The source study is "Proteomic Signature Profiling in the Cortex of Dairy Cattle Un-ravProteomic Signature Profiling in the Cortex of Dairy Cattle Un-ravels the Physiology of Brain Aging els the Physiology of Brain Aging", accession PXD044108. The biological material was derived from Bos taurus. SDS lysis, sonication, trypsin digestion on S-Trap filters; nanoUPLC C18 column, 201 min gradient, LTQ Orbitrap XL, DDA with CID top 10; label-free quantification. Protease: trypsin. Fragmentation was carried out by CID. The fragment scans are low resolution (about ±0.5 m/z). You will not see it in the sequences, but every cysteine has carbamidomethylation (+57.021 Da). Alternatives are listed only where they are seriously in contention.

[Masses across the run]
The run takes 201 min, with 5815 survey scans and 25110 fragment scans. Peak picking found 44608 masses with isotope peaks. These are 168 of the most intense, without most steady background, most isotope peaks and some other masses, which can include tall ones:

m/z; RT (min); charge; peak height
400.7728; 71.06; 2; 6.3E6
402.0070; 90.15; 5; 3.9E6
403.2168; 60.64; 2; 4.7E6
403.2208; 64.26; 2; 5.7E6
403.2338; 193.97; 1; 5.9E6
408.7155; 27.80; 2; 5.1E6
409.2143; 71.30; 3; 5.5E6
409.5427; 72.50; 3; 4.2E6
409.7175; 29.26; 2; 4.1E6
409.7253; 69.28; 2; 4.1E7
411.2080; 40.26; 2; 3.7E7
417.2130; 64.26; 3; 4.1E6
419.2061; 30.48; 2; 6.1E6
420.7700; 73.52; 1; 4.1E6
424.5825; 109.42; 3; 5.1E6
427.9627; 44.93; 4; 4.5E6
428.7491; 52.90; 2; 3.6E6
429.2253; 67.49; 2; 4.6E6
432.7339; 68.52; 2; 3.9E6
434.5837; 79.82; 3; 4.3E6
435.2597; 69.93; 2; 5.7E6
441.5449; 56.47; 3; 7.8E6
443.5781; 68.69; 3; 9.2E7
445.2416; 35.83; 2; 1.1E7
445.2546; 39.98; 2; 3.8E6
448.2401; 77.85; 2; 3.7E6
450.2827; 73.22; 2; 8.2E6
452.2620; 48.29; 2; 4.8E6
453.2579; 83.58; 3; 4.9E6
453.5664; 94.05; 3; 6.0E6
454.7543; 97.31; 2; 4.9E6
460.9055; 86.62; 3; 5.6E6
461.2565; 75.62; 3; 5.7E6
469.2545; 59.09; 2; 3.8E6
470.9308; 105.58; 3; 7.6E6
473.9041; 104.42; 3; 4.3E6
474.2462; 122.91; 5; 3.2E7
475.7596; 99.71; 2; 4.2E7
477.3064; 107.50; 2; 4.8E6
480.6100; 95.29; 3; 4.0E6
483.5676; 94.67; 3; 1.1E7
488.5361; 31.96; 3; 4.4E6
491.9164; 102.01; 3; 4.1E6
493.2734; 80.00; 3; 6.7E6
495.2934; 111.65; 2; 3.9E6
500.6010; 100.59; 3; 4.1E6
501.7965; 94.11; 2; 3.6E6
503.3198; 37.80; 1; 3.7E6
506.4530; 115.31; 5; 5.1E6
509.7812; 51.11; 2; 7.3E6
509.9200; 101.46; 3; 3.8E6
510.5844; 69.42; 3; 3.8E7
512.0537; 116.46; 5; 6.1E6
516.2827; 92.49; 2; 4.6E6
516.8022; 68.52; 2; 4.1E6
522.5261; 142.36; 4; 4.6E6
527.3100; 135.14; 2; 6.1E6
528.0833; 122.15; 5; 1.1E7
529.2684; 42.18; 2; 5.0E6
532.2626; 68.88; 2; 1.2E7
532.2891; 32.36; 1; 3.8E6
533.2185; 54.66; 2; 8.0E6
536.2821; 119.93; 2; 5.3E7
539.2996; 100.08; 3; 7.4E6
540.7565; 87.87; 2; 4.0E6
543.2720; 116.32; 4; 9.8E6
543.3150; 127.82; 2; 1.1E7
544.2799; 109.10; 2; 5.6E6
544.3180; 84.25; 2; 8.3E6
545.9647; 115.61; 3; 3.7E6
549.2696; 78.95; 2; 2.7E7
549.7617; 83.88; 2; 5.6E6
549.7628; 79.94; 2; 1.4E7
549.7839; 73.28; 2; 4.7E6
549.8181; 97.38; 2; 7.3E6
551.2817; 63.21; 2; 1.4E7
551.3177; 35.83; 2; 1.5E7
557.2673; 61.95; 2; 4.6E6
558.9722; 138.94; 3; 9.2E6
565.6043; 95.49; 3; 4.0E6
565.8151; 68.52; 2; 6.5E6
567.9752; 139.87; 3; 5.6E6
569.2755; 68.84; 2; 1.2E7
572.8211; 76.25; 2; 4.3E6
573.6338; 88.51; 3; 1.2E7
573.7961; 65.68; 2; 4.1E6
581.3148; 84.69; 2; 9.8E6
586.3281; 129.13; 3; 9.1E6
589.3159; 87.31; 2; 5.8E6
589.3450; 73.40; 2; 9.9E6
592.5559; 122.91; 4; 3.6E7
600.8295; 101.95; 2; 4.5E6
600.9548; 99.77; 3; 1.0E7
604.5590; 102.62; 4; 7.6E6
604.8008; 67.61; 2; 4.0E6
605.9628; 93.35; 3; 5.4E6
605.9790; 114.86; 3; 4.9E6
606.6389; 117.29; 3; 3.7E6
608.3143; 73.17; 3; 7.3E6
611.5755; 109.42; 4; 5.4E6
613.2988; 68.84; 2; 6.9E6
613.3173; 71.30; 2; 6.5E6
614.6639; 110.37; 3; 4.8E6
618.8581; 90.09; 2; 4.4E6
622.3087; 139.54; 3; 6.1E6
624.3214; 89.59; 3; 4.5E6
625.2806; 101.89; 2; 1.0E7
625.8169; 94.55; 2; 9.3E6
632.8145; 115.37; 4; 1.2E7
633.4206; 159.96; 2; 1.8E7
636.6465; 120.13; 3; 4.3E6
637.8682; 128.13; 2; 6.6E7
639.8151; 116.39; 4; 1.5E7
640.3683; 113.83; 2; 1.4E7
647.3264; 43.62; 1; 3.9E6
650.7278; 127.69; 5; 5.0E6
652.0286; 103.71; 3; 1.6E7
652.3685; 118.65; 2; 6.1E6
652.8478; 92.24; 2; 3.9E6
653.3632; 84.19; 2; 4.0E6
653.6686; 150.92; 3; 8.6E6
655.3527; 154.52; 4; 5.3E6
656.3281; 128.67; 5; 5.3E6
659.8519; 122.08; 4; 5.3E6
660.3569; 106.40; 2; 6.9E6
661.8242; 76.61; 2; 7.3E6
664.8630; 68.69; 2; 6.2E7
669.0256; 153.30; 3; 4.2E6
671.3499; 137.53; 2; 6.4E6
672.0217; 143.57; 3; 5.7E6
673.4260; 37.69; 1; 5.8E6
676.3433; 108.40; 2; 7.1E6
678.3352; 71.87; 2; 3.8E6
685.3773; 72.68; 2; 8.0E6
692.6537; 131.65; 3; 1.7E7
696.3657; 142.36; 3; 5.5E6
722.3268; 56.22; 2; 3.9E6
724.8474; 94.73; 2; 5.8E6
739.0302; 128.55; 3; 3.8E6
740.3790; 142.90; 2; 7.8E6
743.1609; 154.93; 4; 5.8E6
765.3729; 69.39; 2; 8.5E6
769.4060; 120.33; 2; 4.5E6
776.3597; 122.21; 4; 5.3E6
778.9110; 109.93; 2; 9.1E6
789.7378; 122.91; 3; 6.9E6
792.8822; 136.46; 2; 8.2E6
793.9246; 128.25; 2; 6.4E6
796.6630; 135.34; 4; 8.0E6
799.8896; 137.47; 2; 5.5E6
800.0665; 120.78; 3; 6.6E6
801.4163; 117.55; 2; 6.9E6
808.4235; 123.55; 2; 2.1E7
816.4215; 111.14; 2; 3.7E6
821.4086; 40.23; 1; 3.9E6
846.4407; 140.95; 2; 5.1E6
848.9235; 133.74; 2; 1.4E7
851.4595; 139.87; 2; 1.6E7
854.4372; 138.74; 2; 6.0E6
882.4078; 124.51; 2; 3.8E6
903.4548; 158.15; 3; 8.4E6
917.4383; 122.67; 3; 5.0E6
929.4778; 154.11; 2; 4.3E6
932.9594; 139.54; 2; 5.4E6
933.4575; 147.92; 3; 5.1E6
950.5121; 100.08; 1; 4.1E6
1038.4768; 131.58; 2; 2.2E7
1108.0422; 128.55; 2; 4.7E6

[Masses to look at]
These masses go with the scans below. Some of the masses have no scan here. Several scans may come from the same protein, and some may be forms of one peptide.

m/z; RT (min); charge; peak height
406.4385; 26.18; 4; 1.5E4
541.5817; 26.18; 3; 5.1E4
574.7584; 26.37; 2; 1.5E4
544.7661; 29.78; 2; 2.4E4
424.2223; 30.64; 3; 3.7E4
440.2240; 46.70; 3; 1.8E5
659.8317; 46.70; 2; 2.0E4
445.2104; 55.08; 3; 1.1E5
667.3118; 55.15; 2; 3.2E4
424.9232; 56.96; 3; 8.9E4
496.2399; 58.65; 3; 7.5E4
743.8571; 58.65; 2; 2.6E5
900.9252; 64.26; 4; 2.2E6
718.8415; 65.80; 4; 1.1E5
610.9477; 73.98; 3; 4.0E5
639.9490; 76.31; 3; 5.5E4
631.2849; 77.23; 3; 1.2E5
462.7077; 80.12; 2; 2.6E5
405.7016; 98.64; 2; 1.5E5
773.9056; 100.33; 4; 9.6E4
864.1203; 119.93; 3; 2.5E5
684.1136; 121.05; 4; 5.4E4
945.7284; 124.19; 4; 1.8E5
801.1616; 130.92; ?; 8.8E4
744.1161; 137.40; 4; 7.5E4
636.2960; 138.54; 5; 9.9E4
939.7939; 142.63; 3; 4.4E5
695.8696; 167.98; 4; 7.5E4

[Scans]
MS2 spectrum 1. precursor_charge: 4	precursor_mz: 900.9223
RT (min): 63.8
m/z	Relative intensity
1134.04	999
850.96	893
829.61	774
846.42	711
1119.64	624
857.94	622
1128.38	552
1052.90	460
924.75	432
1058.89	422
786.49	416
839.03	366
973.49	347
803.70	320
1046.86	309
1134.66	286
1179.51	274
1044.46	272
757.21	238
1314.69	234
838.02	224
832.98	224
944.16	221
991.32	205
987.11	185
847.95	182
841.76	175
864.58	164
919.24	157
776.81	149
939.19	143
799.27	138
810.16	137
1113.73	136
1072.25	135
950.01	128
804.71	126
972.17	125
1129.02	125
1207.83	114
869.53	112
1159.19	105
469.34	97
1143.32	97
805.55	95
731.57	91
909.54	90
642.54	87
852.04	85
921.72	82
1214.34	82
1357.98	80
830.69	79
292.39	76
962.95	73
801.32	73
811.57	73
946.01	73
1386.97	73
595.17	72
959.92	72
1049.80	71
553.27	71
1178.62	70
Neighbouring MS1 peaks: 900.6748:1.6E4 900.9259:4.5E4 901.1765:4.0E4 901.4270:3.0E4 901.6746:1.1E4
Identified fragments: 829.61 = y9; 973.49 = y11 +SG; 1044.46 = y12 +A; 642.54 = y15^2 +PAA; 1058.89 = y33^3; 1134.04 = y35^3 +PE; 1159.19 = b22^2; 1207.83 = b23^2 +P; 1357.98 = b27^2; 924.75 = b28^3 +G; 1119.64 = b35^3; 469.34 = y5-H2O; 1178.62 = b12-H2O; 1179.51 = b12-NH3; 921.72 = b18-H2O^2; 830.69 = y9+i
Proposed peptide: AEPEPTEGAEGKPEPPKDAEQEPAAASGPSTGGDAPK as its M+1 isotope (about even); or AEPEPTEGAEGKPEPPKDAEQ(deam)EPAAASGPSTGGDAPK (less likely)
From: Brain acid soluble protein 1 (BASP1, P80724), if the peptide is right

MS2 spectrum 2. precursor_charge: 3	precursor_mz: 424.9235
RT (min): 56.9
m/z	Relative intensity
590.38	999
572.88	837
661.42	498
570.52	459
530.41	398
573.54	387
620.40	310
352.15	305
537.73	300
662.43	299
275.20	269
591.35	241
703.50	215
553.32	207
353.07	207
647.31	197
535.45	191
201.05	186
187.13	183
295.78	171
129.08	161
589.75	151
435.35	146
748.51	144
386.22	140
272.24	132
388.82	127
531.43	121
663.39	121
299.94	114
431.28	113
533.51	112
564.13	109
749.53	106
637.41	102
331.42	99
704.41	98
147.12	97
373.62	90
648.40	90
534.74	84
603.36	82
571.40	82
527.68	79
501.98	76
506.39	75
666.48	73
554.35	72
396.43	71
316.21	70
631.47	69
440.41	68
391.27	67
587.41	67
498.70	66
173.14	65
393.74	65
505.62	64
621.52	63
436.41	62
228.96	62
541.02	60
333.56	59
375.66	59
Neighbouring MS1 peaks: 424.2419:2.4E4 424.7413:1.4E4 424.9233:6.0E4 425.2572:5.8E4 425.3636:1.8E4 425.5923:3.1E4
Identified fragments: 147.12 = y1 +K; 275.20 = y2 +K; 533.51 = y4 +EE; 590.38 = y5 +G; 703.50 = y6 +L; 352.15 = y6^2; 501.98 = y9^2 +VSL; 537.73 = y10^2 +A; 572.88 = y11^2 +A; 570.52 = b6; 435.35 = b9^2 +LGE; 386.22 = y3-H2O; 440.41 = b5-NH3; 666.48 = b7-NH3; 564.13 = b11^2 or y11-H2O^2; 571.40 = b6+i; 591.35 = y5+i; 704.41 = y6+i
Proposed peptide: KAAVSLLGEEKK (almost certain)
From: Receptor expression-enhancing protein 5 (REEP5, Q29RM3)

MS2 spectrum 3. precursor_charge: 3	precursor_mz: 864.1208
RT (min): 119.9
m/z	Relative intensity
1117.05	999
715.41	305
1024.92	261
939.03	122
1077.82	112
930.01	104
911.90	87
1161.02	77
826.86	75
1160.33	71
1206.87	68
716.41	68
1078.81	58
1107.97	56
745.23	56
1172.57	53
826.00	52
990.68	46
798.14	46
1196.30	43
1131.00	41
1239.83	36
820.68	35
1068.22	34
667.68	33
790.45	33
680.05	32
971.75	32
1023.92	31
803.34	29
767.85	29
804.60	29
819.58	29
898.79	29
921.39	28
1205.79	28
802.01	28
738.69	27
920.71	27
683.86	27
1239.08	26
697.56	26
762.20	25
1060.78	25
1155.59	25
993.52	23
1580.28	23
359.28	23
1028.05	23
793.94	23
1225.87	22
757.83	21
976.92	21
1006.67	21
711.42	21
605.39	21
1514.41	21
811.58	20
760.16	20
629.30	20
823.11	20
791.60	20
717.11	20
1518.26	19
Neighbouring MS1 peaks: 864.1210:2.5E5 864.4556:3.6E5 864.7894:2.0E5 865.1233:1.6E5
Identified fragments: 715.41 = y7; 990.68 = y9 +FQ; 1077.82 = y10 +S; 1206.87 = y11 +E; 911.90 = y17^2; 1024.92 = y19^2 +PE; 1068.22 = y20^2 +S; 1117.05 = y21^2 +P; 1160.33 = y22^2 +S; 359.28 = b4; 697.56 = y7-H2O; 1060.78 = y10-NH3; 716.41 = y7+i; 1078.81 = y10+i
Proposed peptide: LSASPSPEGGKPYLESFQPSLGITK (almost certain)
From: Reticulon (RTN4, F1N405)

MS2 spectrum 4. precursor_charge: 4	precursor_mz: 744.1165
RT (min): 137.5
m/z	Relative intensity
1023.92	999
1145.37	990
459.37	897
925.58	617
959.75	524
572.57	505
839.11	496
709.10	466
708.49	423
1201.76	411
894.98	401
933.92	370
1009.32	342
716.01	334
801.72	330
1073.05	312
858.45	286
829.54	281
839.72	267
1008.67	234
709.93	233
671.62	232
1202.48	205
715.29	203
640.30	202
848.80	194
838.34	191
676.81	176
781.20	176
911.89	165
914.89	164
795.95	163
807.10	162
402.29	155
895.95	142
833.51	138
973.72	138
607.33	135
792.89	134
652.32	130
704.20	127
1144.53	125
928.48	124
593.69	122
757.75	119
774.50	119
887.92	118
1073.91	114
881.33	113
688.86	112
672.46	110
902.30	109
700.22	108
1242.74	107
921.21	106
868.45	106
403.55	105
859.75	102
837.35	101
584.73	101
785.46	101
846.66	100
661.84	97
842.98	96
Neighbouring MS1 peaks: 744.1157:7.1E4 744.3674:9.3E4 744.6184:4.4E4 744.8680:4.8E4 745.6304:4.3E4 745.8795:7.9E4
Identified fragments: 402.29 = y3 +NLR; 459.37 = y4 +G; 572.57 = y5 +I; 829.54 = y8 +SGI; 838.34 = b14^2; 1023.92 = b17^2 +LEQ; 1073.05 = b18^2 +V; 716.01 = b18^3; 1145.37 = b20^2 +SG; 1201.76 = b21^2 +I; 801.72 = b21^3; 640.30 = b6-NH3 or b16^3
Proposed peptide: RVTNDAREN(deam)EMDENLEQVSGIIGNLR (about even); or RVTN(deam)DARENEMDENLEQVSGIIGNLR (less likely); or RVTNDAR(cit)ENEMDENLEQVSGIIGNLR (less likely); or R(cit)VTNDARENEMDENLEQVSGIIGNLR (less likely)
From: Synaptosomal-associated protein 25 (SNAP25, Q17QQ3)

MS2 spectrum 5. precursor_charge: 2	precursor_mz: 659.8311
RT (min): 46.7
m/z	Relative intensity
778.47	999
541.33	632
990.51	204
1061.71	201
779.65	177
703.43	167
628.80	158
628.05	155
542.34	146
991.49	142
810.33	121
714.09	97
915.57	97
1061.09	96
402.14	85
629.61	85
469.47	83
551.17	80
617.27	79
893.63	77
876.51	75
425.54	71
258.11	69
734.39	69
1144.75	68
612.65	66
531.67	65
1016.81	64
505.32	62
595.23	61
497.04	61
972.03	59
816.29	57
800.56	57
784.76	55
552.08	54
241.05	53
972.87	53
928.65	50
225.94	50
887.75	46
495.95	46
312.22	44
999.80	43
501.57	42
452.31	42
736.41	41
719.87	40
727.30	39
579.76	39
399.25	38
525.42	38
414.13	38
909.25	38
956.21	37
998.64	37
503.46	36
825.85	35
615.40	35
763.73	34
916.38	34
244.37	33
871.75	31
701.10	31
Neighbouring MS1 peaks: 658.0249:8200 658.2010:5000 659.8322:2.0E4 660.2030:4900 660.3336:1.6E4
Identified fragments: 503.46 = y4; 778.47 = y7 +GSM; 893.63 = y8 +D; 990.51 = y9 +P; 1061.71 = y10 +A; 258.11 = b2 +TR; 541.33 = b5 +APD; 816.29 = b8 +GSM; 915.57 = b9 +V; 1144.75 = b11 +TQ; 703.43 = y6-H2O; 876.51 = y8-NH3; 241.05 = b2-NH3; 312.22 = b3-NH3; 998.64 = b10-H2O; 542.34 = b5+i; 779.65 = y7+i; 916.38 = b9+i; 991.49 = y9+i
Proposed peptide: TRAPDGSMVTQR (almost certain)
From: Pyridoxal kinase (PDXK, Q0II59)

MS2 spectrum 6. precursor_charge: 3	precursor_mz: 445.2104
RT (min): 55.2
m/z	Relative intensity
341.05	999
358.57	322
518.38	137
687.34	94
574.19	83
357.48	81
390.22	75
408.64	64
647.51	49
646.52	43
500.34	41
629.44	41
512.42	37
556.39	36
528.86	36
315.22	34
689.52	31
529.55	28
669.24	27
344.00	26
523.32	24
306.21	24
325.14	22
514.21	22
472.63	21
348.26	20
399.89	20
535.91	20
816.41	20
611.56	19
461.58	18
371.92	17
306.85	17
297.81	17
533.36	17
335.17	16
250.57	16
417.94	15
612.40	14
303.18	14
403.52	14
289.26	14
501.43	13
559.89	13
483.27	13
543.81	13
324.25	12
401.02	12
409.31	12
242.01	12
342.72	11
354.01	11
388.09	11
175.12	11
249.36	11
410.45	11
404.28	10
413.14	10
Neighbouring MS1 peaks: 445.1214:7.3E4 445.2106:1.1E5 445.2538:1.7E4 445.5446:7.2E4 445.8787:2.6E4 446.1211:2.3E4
Identified fragments: 390.22 = y3 +TNR; 518.38 = y4 +Q; 647.51 = y5 +E; 574.19 = b5; 687.34 = b6 +L; 408.64 = b7^2 +E; 523.32 = b9^2 +QT; 500.34 = y4-H2O; 315.22 = y5-H2O^2; 669.24 = b6-H2O; 501.43 = y4-H2O+i
Proposed peptide: HFSDSLEQTNR (almost certain)
From: Reticulon (RTN4, F1N405)

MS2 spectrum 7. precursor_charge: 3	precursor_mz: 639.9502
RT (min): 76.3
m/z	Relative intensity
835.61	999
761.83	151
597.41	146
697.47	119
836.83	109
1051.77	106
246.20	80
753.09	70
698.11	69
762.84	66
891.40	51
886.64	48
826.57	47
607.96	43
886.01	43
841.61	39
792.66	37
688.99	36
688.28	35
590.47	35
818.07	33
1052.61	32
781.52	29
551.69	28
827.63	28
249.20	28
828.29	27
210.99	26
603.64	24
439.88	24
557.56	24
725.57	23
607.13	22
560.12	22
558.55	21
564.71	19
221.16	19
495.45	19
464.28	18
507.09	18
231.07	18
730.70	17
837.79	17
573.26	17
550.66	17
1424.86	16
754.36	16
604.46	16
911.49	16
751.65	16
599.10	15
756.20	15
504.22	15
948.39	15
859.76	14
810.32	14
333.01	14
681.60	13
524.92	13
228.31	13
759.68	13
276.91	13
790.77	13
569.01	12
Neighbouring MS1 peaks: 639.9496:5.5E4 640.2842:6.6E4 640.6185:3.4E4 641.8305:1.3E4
Identified fragments: 246.20 = y2 +AR; 590.47 = y5 +TQD; 439.88 = y7^2 +CK; 597.41 = y10^2 +GEE; 697.47 = y12^2 +EA; 761.83 = y13^2 +E; 835.61 = y14^2 +F; 557.56 = y14^3; 886.01 = y15^2 +T; 249.20 = b2 +FT; 688.28 = y12-H2O^2; 826.57 = y14-H2O^2
Proposed peptide: FTFEEAGEECKTQDAR (almost certain)
From: Versican core protein (VCAN, P81282)

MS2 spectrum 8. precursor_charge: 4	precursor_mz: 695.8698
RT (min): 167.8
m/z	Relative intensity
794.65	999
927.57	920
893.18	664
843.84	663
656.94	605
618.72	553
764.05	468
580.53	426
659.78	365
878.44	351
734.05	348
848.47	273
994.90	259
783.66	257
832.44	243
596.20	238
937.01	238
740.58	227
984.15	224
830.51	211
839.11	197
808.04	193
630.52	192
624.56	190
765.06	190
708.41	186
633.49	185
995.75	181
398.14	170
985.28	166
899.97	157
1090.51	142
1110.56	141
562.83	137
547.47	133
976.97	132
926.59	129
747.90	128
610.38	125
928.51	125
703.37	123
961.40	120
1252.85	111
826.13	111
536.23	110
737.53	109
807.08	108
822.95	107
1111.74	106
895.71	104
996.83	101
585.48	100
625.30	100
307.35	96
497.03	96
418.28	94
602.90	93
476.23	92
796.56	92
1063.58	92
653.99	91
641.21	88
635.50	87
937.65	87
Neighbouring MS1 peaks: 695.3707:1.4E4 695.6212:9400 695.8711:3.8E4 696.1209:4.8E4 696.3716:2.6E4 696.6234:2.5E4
Identified fragments: none made
Proposed peptide: unknown

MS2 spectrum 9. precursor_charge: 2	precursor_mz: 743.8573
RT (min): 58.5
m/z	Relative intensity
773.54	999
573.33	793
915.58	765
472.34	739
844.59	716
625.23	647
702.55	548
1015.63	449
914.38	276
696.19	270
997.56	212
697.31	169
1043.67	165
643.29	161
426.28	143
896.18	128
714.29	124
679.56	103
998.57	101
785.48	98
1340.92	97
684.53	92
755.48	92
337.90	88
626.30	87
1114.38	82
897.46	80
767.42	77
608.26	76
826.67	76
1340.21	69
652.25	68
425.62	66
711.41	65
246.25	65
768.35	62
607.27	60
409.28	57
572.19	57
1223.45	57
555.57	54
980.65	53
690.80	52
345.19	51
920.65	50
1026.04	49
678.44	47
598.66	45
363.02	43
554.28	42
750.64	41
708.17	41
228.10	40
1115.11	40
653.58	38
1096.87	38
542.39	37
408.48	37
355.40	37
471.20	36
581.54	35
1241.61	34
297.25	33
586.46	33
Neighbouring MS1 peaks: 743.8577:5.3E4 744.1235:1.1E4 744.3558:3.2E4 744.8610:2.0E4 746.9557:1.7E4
Identified fragments: 246.25 = y2 +VK; 472.34 = y4 +PE; 573.33 = y5 +T; 702.55 = y6 +E; 773.54 = y7 +A; 844.59 = y8 +A; 915.58 = y9 +A; 1043.67 = y10 +Q; 679.56 = y13^2 +NEA; 572.19 = b5; 643.29 = b6 +A; 714.29 = b7 +A; 785.48 = b8 +A; 914.38 = b9 +E; 1015.63 = b10 +T; 1241.61 = b12 +PE; 684.53 = y6-H2O; 755.48 = y7-H2O; 826.67 = y8-H2O; 355.40 = b3-H2O; 426.28 = b4-H2O; 554.28 = b5-H2O; 625.23 = b6-H2O; 767.42 = b8-H2O; 897.46 = b9-NH3; 997.56 = b10-H2O; 345.19 = a3; 1340.92 = b13 or y13-NH3
Proposed peptide: ENEAQAAAETPEVK (almost certain)
From: Brain acid soluble protein 1 (BASP1, P80724)

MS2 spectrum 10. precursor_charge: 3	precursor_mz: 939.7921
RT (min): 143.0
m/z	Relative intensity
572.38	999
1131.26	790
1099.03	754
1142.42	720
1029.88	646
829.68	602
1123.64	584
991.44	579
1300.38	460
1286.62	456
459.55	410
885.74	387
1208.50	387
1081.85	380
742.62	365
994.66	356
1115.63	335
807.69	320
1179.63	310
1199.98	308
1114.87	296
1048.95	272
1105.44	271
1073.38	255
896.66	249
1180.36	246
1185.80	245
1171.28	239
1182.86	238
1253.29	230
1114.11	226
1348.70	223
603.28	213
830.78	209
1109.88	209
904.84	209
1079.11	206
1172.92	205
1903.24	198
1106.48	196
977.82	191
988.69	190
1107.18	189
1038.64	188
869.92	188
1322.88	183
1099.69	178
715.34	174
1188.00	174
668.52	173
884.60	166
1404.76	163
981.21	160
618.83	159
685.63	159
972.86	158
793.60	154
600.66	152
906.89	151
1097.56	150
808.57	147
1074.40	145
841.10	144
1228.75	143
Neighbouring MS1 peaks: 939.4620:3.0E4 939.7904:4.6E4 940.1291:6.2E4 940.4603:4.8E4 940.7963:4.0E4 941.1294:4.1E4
Identified fragments: 459.55 = y4; 572.38 = y5 +I; 685.63 = y6 +I; 742.62 = y7 +G; 829.68 = y8 +S; 1185.80 = y11 +EQV; 906.89 = y24^3; 1404.76 = b12; 994.66 = b17^2; 1179.63 = b21^2; 1208.50 = b22^2 +G; 668.52 = y6-NH3; 807.69 = b14-H2O^2; 1114.11 = b20-H2O^2; 830.78 = y8+i
Proposed peptide: VTNDARENEMDENLEQVSGIIGNLR as its M+1 isotope (more likely than not); or VTNDARENEMDEN(deam)LEQVSGIIGNLR (less likely)
From: Synaptosomal-associated protein 25 (SNAP25, Q17QQ3), if the peptide is right

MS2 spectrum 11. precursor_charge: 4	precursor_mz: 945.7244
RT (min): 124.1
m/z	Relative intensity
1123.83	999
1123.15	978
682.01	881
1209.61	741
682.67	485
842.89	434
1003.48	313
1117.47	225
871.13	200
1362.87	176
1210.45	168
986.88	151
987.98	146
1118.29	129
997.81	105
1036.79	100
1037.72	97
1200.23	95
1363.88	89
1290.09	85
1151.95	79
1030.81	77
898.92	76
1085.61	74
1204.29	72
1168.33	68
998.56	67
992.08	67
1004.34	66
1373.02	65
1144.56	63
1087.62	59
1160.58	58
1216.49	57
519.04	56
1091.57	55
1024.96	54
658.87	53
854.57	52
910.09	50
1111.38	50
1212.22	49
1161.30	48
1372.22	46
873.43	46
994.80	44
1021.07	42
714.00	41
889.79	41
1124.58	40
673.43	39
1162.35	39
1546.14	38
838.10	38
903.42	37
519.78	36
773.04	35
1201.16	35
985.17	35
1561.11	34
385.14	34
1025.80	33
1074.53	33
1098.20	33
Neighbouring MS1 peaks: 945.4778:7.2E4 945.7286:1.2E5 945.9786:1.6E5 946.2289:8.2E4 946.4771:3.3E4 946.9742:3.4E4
Identified fragments: 1144.56 = y19^2; 1290.09 = y21^2 +YQ; 1123.15 = y28^3; 1036.79 = b18^2; 1372.22 = b24^2; 1117.47 = y28-H2O^3; 682.67 = y11^2 or b12^2; 871.13 = b23-H2O^3 or b23-NH3^3; 1200.23 = b21-H2O^2 or y20-NH3^2
Proposed peptide: VAEIPFNSTNKYQLSIHETEDPNDN(deam)RYLLVMK (less likely); or VAEIPFNSTN(deam)KYQLSIHETEDPNDNRYLLVMK (less likely); or VAEIPFN(deam)STNKYQLSIHETEDPNDNRYLLVMK (less likely); or VAEIPFNSTNKYQ(deam)LSIHETEDPNDNRYLLVMK (less likely)
From: Sodium/potassium-transporting ATPase subunit alpha (ATP1A3, A0A3Q1N346), if the peptide is right

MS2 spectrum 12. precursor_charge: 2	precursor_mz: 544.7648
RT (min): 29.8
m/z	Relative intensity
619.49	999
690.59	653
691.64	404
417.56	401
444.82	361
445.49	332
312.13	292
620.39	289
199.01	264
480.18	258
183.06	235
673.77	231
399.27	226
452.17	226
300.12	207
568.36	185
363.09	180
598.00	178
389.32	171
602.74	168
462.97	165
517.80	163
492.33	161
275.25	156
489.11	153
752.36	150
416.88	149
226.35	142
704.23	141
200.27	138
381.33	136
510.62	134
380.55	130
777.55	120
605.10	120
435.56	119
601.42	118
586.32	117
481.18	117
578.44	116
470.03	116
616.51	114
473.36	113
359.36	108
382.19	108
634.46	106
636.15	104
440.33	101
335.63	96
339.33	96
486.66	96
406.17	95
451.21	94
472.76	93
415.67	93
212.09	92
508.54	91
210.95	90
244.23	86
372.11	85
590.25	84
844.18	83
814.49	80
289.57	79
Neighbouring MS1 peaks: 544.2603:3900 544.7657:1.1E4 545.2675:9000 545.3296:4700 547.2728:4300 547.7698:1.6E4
Identified fragments: 275.25 = y2 +KK; 417.56 = y4 +AA; 619.49 = y6 +SD; 690.59 = y7 +A; 777.55 = y8 +S; 183.06 = b2 +(pyro)-QA; 312.13 = b3 +E; 399.27 = b4 +S; 814.49 = b9; 381.33 = b4-H2O; 620.39 = y6+i
Proposed peptide: (pyro)-QAESASDAAKK (almost certain)
From: B-cell receptor-associated protein (BCAP31, Q5E9F1)

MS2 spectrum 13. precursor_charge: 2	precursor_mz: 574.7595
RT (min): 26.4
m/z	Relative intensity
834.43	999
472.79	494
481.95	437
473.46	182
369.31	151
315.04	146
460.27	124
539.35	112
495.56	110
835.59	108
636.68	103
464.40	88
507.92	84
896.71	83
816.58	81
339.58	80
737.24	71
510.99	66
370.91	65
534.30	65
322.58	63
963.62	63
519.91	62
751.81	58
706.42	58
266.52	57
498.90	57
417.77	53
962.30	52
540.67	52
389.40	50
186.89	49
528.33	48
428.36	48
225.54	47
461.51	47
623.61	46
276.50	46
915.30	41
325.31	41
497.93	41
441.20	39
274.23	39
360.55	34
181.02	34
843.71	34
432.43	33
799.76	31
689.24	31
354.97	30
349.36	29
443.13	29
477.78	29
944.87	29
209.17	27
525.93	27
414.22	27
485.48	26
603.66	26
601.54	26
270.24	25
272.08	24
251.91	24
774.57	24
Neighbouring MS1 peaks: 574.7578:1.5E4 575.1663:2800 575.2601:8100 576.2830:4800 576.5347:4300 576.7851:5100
Identified fragments: 349.36 = y3 +DSK; 464.40 = y4 +D; 737.24 = y7 +TGD; 369.31 = y7^2; 834.43 = y8 +P; 481.95 = y9^2 +Q; 315.04 = b3 +SVQ; 915.30 = b9; 472.79 = y9-H2O^2; 835.59 = y8+i
Proposed peptide: SVQPTGDDDSK (almost certain)
From: Dual specificity calcium/calmodulin-dependent 3',5'-cyclic nucleotide phosphodiesterase 1B (PDE1B, Q01061)

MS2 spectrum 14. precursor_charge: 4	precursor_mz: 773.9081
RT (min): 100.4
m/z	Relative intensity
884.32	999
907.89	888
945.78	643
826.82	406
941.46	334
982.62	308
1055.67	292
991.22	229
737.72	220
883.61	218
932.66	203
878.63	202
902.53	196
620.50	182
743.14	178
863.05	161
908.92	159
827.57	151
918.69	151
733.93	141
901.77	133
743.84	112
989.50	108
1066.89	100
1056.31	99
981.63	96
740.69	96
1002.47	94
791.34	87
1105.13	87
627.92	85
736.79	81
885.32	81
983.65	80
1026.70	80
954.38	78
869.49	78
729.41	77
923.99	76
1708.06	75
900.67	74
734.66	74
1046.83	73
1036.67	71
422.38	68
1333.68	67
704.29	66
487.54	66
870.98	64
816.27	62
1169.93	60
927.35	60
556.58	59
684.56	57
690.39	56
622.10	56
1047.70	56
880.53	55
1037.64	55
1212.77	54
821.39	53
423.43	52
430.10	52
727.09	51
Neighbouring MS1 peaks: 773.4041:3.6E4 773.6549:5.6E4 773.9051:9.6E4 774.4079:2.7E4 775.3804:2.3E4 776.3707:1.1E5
Identified fragments: 487.54 = y4; 880.53 = y7 +HQQ; 981.63 = y8 +T; 684.56 = y11^2 +EKE; 733.93 = y12^2 +V; 791.34 = y13^2 +N(deam); 941.46 = y16^2 +NGE; 991.22 = y17^2 +V; 1055.67 = y18^2 +E; 1105.13 = y19^2 +V; 907.89 = y24^3; 945.78 = y25^3 +L; 1002.47 = y27^3 +GL; 883.61 = b9; 982.62 = b10 +V; 863.05 = b17^2; 1056.31 = b20^2 +EKE; 932.66 = y16-H2O^2; 918.69 = b18-H2O^2; 826.82 = b23^3 or y21^3; 884.32 = y15^2 or y23^3; 983.65 = b10+i
Proposed peptide: SGLLAGDRLVEVNGEN(deam)VEKETHQQVVNR as its M+1 isotope (more likely than not); or SGLLAGDRLVEVN(deam)GENVEKETHQQVVNR as its M+1 isotope (less likely)
From: Na(+)/H(+) exchange regulatory cofactor NHE-RF1 (NHERF1, Q3SZK8)

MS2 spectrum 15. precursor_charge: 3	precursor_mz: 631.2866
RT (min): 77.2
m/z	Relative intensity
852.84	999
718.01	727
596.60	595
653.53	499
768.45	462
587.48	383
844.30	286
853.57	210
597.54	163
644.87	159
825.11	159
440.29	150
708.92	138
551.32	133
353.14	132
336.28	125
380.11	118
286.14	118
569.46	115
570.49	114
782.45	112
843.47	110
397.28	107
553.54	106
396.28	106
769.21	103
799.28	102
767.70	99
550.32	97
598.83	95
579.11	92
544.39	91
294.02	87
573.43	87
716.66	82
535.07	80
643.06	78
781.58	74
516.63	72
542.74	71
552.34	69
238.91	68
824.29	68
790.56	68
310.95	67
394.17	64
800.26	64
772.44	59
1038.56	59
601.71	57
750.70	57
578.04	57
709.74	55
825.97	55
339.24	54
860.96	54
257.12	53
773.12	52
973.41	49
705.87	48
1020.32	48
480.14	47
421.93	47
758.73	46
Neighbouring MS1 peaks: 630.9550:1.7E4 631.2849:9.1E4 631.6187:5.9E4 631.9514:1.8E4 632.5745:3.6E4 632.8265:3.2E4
Identified fragments: 257.12 = y4^2; 336.28 = y6^2 +TG; 553.54 = y10^2; 596.60 = y11^2 +S; 653.53 = y12^2 +I; 718.01 = y13^2 +E; 768.45 = y14^2 +T; 825.11 = y15^2 +L; 550.32 = y15^3; 587.48 = b5; 758.73 = b14^2; 708.92 = y13-H2O^2; 339.24 = b3-H2O; 440.29 = b4-H2O; 544.39 = y10-H2O^2 or y15-H2O^3
Proposed peptide: ENLTEISSESMTGHDNK (almost certain)
From: Reticulon (RTN4, F1N405)

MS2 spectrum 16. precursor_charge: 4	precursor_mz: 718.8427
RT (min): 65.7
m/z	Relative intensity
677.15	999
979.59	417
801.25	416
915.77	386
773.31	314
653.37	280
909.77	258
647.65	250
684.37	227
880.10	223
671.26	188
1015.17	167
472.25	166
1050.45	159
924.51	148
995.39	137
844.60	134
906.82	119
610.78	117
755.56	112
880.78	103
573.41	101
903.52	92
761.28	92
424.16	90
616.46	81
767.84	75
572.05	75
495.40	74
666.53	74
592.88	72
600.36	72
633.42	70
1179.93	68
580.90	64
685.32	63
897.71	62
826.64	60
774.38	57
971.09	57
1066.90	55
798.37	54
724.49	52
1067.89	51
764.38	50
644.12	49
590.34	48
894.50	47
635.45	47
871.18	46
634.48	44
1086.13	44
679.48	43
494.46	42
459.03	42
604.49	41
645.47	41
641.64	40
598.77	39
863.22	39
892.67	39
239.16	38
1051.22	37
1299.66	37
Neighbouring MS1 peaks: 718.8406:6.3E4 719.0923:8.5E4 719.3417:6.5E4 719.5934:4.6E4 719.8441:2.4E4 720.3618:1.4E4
Identified fragments: 472.25 = y4; 573.41 = y5 +T; 773.31 = y7 +AE; 844.60 = y8 +A; 880.10 = b17^2; 610.78 = b18^3 +A; 979.59 = b19^2 +Q; 653.37 = b19^3; 1015.17 = b20^2 +A; 677.15 = b20^3; 1050.45 = b21^2 +A; 1086.13 = b22^2 +A; 801.25 = b24^3 +ET; 755.56 = y7-H2O; 684.37 = y6-H2O or b14-H2O^2; 909.77 = b27^3 or y27-H2O^3; 774.38 = y7+i
Proposed peptide: KAEGAGTEEEGTPKEN(deam)EAQAAAETPEVK (about even)
From: Brain acid soluble protein 1 (BASP1, P80724), if the peptide is right

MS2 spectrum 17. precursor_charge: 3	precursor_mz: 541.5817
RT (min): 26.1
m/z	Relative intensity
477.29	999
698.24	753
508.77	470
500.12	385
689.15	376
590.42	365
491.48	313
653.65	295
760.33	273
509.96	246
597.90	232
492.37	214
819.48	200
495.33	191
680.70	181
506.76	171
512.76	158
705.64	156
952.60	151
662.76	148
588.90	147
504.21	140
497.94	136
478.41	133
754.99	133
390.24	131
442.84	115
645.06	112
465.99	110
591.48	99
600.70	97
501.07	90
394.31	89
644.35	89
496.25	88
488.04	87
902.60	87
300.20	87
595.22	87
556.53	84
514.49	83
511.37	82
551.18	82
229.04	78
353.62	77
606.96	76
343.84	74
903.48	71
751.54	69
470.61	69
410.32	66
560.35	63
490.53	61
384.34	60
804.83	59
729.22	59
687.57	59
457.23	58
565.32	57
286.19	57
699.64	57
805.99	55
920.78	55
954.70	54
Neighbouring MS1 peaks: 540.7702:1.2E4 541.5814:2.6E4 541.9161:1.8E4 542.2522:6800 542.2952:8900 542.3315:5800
Identified fragments: 390.24 = y3 +SQR; 477.29 = y4 +S; 590.42 = y5 +I; 705.64 = y6 +D; 819.48 = y7 +N; 410.32 = y7^2; 597.90 = y10^2 +HHT; 662.76 = y11^2 +E; 698.24 = y12^2 +A; 754.99 = y13^2 +N; 229.04 = b2 +NN; 300.20 = b3 +A; 286.19 = y2-NH3; 478.41 = y4+i; 591.48 = y5+i
Proposed peptide: NNAEHHTNDISSQR (almost certain)
From: Protein 4.2 (EPB42, O46510)

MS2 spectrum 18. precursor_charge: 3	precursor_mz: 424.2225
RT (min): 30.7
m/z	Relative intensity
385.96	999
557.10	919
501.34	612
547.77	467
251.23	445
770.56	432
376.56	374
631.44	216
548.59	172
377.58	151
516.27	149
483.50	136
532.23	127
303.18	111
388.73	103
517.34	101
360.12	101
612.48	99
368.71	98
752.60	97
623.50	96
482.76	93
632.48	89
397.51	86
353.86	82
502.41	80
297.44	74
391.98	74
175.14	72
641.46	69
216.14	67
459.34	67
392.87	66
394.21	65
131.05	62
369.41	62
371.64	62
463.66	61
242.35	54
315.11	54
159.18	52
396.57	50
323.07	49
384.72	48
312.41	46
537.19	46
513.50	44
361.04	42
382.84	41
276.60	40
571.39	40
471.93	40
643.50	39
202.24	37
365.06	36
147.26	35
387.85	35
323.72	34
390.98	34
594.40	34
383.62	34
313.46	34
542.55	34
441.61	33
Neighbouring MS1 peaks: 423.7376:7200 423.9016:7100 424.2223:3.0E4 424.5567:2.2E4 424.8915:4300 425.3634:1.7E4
Identified fragments: 175.14 = y1 +R; 303.18 = y3 +GA; 501.34 = y5 +PT; 251.23 = y5^2; 557.10 = y11^2; 159.18 = b2 +SA; 641.46 = b7; 770.56 = b8 +E; 385.96 = b8^2; 131.05 = a2; 502.41 = y5+i
Proposed peptide: SASRPAAEPTGAR (almost certain)
From: Family with sequence similarity 171 member A2 (FAM171A2, E1BNG6)

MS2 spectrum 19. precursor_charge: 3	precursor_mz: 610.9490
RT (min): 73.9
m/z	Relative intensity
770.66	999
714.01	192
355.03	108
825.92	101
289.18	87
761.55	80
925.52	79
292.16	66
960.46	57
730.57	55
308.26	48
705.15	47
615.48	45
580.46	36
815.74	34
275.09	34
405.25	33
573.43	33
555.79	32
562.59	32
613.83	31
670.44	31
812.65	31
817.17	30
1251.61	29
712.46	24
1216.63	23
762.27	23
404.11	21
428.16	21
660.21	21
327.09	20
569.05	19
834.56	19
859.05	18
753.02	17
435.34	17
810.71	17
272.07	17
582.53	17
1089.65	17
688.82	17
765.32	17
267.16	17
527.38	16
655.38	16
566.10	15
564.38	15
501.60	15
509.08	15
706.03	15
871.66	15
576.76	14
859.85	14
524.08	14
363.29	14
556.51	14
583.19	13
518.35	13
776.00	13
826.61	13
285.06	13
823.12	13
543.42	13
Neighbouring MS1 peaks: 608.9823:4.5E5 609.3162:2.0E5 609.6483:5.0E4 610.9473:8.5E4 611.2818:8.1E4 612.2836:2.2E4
Identified fragments: 289.18 = y2 +NR; 308.26 = y5^2 +PND; 960.46 = y8 +TED; 613.83 = y10^2 +HE; 670.44 = y11^2 +I; 714.01 = y12^2 +S; 770.66 = y13^2 +L; 292.16 = b2 +YQ; 405.25 = b3 +L; 1216.63 = b10; 761.55 = y13-H2O^2; 275.09 = b2-NH3
Proposed peptide: YQLSIHETEDPNDNR (almost certain)
From: Sodium/potassium-transporting ATPase subunit alpha (ATP1A3, A0A3Q1N346)

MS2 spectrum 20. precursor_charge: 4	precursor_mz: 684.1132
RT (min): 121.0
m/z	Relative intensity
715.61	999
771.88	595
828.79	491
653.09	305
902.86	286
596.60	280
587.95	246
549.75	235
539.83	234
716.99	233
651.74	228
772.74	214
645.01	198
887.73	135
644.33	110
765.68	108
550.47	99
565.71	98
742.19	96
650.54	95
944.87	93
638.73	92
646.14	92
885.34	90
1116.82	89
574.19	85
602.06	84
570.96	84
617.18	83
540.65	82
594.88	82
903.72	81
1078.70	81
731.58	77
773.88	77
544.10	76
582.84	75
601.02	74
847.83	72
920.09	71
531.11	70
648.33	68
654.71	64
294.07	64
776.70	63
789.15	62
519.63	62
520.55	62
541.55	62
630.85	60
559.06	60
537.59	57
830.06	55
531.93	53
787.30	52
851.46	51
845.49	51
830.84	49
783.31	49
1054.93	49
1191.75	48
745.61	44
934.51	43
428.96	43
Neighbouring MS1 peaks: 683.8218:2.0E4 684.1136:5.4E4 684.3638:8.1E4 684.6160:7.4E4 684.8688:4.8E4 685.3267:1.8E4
Identified fragments: 731.58 = y7; 845.49 = y8 +N; 594.88 = y11^2 +N(deam)VE; 715.61 = y14^2 +GAI; 771.88 = y15^2 +I; 828.79 = y16^2 +L; 885.34 = y17^2 +L; 650.54 = b6; 851.46 = b8 +SN; 1078.70 = b10 +NL; 539.83 = b10^2; 1191.75 = b11 +L; 596.60 = b11^2; 653.09 = b12^2 +I; 716.99 = b14^2 +GA; 944.87 = b18^2
Proposed peptide: GHLDNISNNLLIGAIN(deam)VENGKANSVR (more likely than not); or GHLDNISNNLLIGAINVEN(deam)GKANSVR (less likely)
From: Aconitate hydratase, mitochondrial (ACO2, P20004)

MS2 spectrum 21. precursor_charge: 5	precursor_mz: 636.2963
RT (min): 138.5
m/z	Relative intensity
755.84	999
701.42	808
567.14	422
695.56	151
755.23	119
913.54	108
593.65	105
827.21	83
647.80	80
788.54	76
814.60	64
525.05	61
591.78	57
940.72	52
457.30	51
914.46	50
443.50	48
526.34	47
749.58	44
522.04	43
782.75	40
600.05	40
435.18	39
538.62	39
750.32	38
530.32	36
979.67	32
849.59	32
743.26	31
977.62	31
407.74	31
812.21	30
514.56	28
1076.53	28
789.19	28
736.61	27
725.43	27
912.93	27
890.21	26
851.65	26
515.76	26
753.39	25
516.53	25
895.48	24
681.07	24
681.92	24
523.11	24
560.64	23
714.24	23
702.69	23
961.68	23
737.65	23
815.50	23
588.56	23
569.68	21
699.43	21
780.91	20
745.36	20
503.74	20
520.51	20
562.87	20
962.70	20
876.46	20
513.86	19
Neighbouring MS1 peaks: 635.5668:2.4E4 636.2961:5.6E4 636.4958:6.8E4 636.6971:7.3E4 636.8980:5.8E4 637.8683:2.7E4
Identified fragments: 530.32 = y5; 593.65 = y16^3; 647.80 = y17^3 +Y; 701.42 = y18^3 +C; 755.84 = y19^3 +Y; 827.21 = y21^3 +DV; 435.18 = b4; 699.43 = b6 +TY; 913.54 = b8 +DV; 1076.53 = b9 +Y; 914.46 = b8+i
Proposed peptide: APHETYDVYCYVDHLDGDVFHITAPNK as its M+1 isotope (highly likely)
From: Versican core protein (VCAN, P81282)

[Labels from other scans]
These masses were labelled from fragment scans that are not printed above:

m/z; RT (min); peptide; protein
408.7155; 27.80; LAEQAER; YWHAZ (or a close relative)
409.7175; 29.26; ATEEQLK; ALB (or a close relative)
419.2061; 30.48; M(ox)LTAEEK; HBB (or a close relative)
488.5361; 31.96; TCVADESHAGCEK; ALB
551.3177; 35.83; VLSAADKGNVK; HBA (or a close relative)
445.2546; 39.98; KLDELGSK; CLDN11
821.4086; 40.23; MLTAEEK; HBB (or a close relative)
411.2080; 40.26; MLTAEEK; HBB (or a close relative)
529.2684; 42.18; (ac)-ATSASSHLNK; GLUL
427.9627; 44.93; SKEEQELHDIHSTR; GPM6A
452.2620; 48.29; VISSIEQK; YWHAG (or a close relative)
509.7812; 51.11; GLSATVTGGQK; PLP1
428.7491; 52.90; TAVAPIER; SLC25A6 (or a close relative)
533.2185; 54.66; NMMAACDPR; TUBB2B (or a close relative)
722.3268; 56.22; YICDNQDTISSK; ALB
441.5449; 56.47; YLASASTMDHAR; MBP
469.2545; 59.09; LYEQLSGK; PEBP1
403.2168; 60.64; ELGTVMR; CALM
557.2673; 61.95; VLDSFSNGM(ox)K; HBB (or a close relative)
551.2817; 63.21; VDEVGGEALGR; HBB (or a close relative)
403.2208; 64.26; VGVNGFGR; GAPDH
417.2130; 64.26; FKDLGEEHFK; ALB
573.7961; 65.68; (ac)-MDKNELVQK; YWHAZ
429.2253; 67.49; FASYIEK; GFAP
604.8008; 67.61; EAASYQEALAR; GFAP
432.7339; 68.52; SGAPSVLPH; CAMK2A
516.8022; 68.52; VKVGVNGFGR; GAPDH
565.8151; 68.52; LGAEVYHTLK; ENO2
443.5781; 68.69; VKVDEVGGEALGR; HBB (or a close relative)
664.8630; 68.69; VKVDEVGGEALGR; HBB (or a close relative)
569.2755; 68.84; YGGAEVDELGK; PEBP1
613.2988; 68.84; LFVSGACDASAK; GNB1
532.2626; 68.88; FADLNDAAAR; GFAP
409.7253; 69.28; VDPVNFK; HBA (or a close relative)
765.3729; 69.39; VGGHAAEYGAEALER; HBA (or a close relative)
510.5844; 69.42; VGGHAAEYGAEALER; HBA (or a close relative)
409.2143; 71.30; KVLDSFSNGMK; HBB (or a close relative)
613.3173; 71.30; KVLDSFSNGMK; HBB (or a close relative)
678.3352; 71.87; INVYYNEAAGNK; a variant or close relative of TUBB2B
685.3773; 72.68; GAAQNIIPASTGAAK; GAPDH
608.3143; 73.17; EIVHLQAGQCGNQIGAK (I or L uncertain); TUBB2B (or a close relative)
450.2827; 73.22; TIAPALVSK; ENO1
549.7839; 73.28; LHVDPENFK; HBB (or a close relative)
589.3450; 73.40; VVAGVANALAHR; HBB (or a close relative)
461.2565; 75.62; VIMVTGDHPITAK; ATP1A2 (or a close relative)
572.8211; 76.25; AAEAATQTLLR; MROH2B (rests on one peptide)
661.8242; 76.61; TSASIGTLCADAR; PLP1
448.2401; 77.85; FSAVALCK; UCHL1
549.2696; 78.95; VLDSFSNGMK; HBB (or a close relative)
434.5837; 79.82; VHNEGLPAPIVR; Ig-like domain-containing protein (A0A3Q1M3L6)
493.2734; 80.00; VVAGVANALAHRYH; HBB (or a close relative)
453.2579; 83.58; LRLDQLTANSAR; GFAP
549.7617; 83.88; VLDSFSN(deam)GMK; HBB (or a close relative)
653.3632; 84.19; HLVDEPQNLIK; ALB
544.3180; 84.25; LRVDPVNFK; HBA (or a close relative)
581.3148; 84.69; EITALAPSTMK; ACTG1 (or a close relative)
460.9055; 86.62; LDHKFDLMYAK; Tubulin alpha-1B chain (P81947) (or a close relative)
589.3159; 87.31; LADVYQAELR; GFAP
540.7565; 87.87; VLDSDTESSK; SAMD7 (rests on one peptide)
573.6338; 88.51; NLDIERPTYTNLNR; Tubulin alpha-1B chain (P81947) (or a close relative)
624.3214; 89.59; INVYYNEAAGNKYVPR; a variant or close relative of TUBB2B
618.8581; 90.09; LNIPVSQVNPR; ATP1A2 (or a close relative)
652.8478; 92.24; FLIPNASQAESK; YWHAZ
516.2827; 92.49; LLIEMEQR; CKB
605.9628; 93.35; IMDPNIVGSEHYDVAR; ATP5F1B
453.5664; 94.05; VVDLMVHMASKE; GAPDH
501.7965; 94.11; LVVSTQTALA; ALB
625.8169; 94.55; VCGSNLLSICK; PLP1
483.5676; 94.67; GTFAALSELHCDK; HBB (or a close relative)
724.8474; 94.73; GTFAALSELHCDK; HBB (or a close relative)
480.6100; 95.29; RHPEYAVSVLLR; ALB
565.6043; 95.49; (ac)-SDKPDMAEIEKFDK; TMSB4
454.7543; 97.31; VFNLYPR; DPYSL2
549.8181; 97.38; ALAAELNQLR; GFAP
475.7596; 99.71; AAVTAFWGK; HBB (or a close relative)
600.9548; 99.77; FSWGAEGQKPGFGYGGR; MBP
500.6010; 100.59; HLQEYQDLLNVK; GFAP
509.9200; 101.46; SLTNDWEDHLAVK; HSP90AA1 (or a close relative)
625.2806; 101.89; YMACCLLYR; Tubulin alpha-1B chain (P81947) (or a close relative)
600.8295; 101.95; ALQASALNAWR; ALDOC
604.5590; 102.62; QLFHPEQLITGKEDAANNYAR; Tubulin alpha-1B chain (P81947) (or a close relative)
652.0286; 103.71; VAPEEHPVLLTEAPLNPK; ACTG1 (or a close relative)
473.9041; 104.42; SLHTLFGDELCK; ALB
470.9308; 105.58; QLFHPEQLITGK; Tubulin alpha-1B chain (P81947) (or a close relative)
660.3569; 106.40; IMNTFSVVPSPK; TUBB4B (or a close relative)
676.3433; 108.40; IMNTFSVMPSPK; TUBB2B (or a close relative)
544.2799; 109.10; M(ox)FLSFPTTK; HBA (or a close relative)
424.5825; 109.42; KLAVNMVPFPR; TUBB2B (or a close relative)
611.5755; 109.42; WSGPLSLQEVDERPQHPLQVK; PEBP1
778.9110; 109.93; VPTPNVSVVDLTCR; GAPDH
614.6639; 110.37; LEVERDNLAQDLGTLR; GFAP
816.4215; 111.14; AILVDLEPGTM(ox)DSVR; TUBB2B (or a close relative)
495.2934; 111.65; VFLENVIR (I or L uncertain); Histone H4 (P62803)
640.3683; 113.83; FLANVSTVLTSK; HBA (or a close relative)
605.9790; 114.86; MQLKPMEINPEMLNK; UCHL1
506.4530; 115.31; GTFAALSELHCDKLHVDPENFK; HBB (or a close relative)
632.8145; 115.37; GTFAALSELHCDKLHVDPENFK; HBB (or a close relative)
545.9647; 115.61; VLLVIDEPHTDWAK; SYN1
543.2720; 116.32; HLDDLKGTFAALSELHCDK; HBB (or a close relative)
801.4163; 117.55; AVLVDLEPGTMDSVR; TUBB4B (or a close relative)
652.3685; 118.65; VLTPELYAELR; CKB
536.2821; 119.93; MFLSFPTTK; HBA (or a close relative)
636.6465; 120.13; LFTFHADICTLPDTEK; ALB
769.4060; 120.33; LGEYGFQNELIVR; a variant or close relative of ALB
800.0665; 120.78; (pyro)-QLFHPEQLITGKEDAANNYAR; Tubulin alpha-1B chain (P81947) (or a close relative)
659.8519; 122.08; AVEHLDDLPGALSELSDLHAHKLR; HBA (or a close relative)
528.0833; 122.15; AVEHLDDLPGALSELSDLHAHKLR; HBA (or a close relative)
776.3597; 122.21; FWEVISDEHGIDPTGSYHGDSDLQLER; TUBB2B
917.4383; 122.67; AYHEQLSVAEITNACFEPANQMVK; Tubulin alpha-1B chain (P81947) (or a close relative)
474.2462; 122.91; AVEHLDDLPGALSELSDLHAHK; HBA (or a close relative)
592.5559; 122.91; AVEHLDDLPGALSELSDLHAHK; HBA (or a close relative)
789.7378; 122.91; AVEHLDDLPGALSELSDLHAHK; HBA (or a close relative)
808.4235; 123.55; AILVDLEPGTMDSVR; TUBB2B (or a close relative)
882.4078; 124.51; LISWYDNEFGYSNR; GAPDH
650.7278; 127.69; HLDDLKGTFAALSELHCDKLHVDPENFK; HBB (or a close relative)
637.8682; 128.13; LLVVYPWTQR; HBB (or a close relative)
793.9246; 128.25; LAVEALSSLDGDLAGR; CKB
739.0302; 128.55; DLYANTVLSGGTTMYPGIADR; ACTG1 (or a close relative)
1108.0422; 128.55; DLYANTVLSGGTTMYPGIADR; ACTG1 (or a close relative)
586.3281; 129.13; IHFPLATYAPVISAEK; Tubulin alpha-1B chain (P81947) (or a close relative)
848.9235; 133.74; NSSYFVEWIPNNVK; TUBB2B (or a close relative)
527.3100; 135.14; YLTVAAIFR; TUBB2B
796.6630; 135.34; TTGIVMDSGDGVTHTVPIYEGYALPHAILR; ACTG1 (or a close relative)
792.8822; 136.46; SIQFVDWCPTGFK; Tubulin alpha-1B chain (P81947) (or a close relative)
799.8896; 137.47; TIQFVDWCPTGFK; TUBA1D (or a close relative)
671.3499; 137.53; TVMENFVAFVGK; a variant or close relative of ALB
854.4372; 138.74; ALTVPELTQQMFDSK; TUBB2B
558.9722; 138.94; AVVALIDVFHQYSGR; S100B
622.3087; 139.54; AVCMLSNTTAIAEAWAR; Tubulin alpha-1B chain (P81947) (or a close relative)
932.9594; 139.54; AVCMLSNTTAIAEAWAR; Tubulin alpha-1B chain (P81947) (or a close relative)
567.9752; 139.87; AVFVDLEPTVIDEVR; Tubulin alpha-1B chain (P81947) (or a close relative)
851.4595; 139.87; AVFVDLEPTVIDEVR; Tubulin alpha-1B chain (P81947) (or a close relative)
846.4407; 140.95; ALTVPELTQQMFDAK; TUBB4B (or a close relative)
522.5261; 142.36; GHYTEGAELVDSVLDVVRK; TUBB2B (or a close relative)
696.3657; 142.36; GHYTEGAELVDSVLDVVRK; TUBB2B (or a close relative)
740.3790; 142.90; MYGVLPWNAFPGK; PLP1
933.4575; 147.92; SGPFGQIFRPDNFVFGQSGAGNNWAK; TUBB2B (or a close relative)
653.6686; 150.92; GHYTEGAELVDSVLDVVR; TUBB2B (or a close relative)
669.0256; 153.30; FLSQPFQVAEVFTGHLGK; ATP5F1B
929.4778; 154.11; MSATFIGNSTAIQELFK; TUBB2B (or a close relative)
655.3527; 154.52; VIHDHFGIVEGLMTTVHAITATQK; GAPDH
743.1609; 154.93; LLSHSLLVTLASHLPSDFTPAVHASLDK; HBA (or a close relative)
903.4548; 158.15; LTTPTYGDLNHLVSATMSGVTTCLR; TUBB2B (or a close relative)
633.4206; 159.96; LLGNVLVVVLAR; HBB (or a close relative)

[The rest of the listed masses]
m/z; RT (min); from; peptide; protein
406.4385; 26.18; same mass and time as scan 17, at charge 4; NNAEHHTNDISSQR; EPB42
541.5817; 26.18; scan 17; NNAEHHTNDISSQR; EPB42
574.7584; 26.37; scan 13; SVQPTGDDDSK; PDE1B
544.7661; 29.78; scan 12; (pyro)-QAESASDAAKK; BCAP31
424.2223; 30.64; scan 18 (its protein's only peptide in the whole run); SASRPAAEPTGAR; FAM171A2 (rests on one peptide)
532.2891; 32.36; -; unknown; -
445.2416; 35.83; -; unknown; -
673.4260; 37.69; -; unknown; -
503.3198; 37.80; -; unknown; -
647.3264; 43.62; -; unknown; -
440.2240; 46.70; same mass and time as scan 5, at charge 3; TRAPDGSMVTQR; PDXK
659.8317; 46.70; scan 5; TRAPDGSMVTQR; PDXK
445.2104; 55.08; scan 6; HFSDSLEQTNR; RTN4
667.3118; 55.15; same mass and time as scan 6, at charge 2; HFSDSLEQTNR; RTN4
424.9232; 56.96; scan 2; KAAVSLLGEEKK; REEP5
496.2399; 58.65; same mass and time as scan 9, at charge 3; ENEAQAAAETPEVK; BASP1
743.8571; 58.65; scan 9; ENEAQAAAETPEVK; BASP1
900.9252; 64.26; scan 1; AEPEPTEGAEGKPEPPKDAEQEPAAASGPSTGGDAPK as its M+1 isotope (uncertain); BASP1, if the peptide is right
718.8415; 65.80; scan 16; KAEGAGTEEEGTPKEN(deam)EAQAAAETPEVK (only a guess); BASP1, if the peptide is right
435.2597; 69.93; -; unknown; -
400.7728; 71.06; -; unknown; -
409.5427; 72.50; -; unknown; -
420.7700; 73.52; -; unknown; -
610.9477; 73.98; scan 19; YQLSIHETEDPNDNR; ATP1A3
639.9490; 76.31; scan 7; FTFEEAGEECKTQDAR; VCAN
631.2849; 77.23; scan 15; ENLTEISSESMTGHDNK; RTN4
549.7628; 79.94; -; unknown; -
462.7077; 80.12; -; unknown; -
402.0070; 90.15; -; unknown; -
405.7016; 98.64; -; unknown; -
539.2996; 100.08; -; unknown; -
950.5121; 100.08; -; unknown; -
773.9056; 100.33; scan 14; SGLLAGDRLVEVNGEN(deam)VEKETHQQVVNR as its M+1 isotope (uncertain); NHERF1
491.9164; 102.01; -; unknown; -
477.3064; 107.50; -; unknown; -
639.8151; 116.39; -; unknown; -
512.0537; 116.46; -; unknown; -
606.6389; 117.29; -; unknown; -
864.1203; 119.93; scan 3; LSASPSPEGGKPYLESFQPSLGITK; RTN4
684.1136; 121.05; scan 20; GHLDNISNNLLIGAIN(deam)VENGKANSVR (site uncertain); ACO2
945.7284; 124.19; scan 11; VAEIPFNSTNKYQLSIHETEDPNDN(deam)RYLLVMK (only a guess); ATP1A3, if the peptide is right
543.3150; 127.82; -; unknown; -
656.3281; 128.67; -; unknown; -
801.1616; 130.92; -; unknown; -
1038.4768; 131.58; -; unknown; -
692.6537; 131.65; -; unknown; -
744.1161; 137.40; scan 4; RVTNDAREN(deam)EMDENLEQVSGIIGNLR (site uncertain); SNAP25
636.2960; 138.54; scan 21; APHETYDVYCYVDHLDGDVFHITAPNK as its M+1 isotope; VCAN
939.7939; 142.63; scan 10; VTNDARENEMDENLEQVSGIIGNLR as its M+1 isotope (uncertain); SNAP25, if the peptide is right
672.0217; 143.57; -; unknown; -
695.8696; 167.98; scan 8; unknown; -
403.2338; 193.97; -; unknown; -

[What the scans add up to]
- Scans 3, 6 and 15: 3 peptides of Reticulon (RTN4, F1N405). These scans cover residues 433-443, 778-794 and 797-821 of its 1230 residues.
- Scans 7 and 21: 2 peptides of Versican core protein (VCAN, P81282). These scans cover residues 235-277 of its 3381 residues.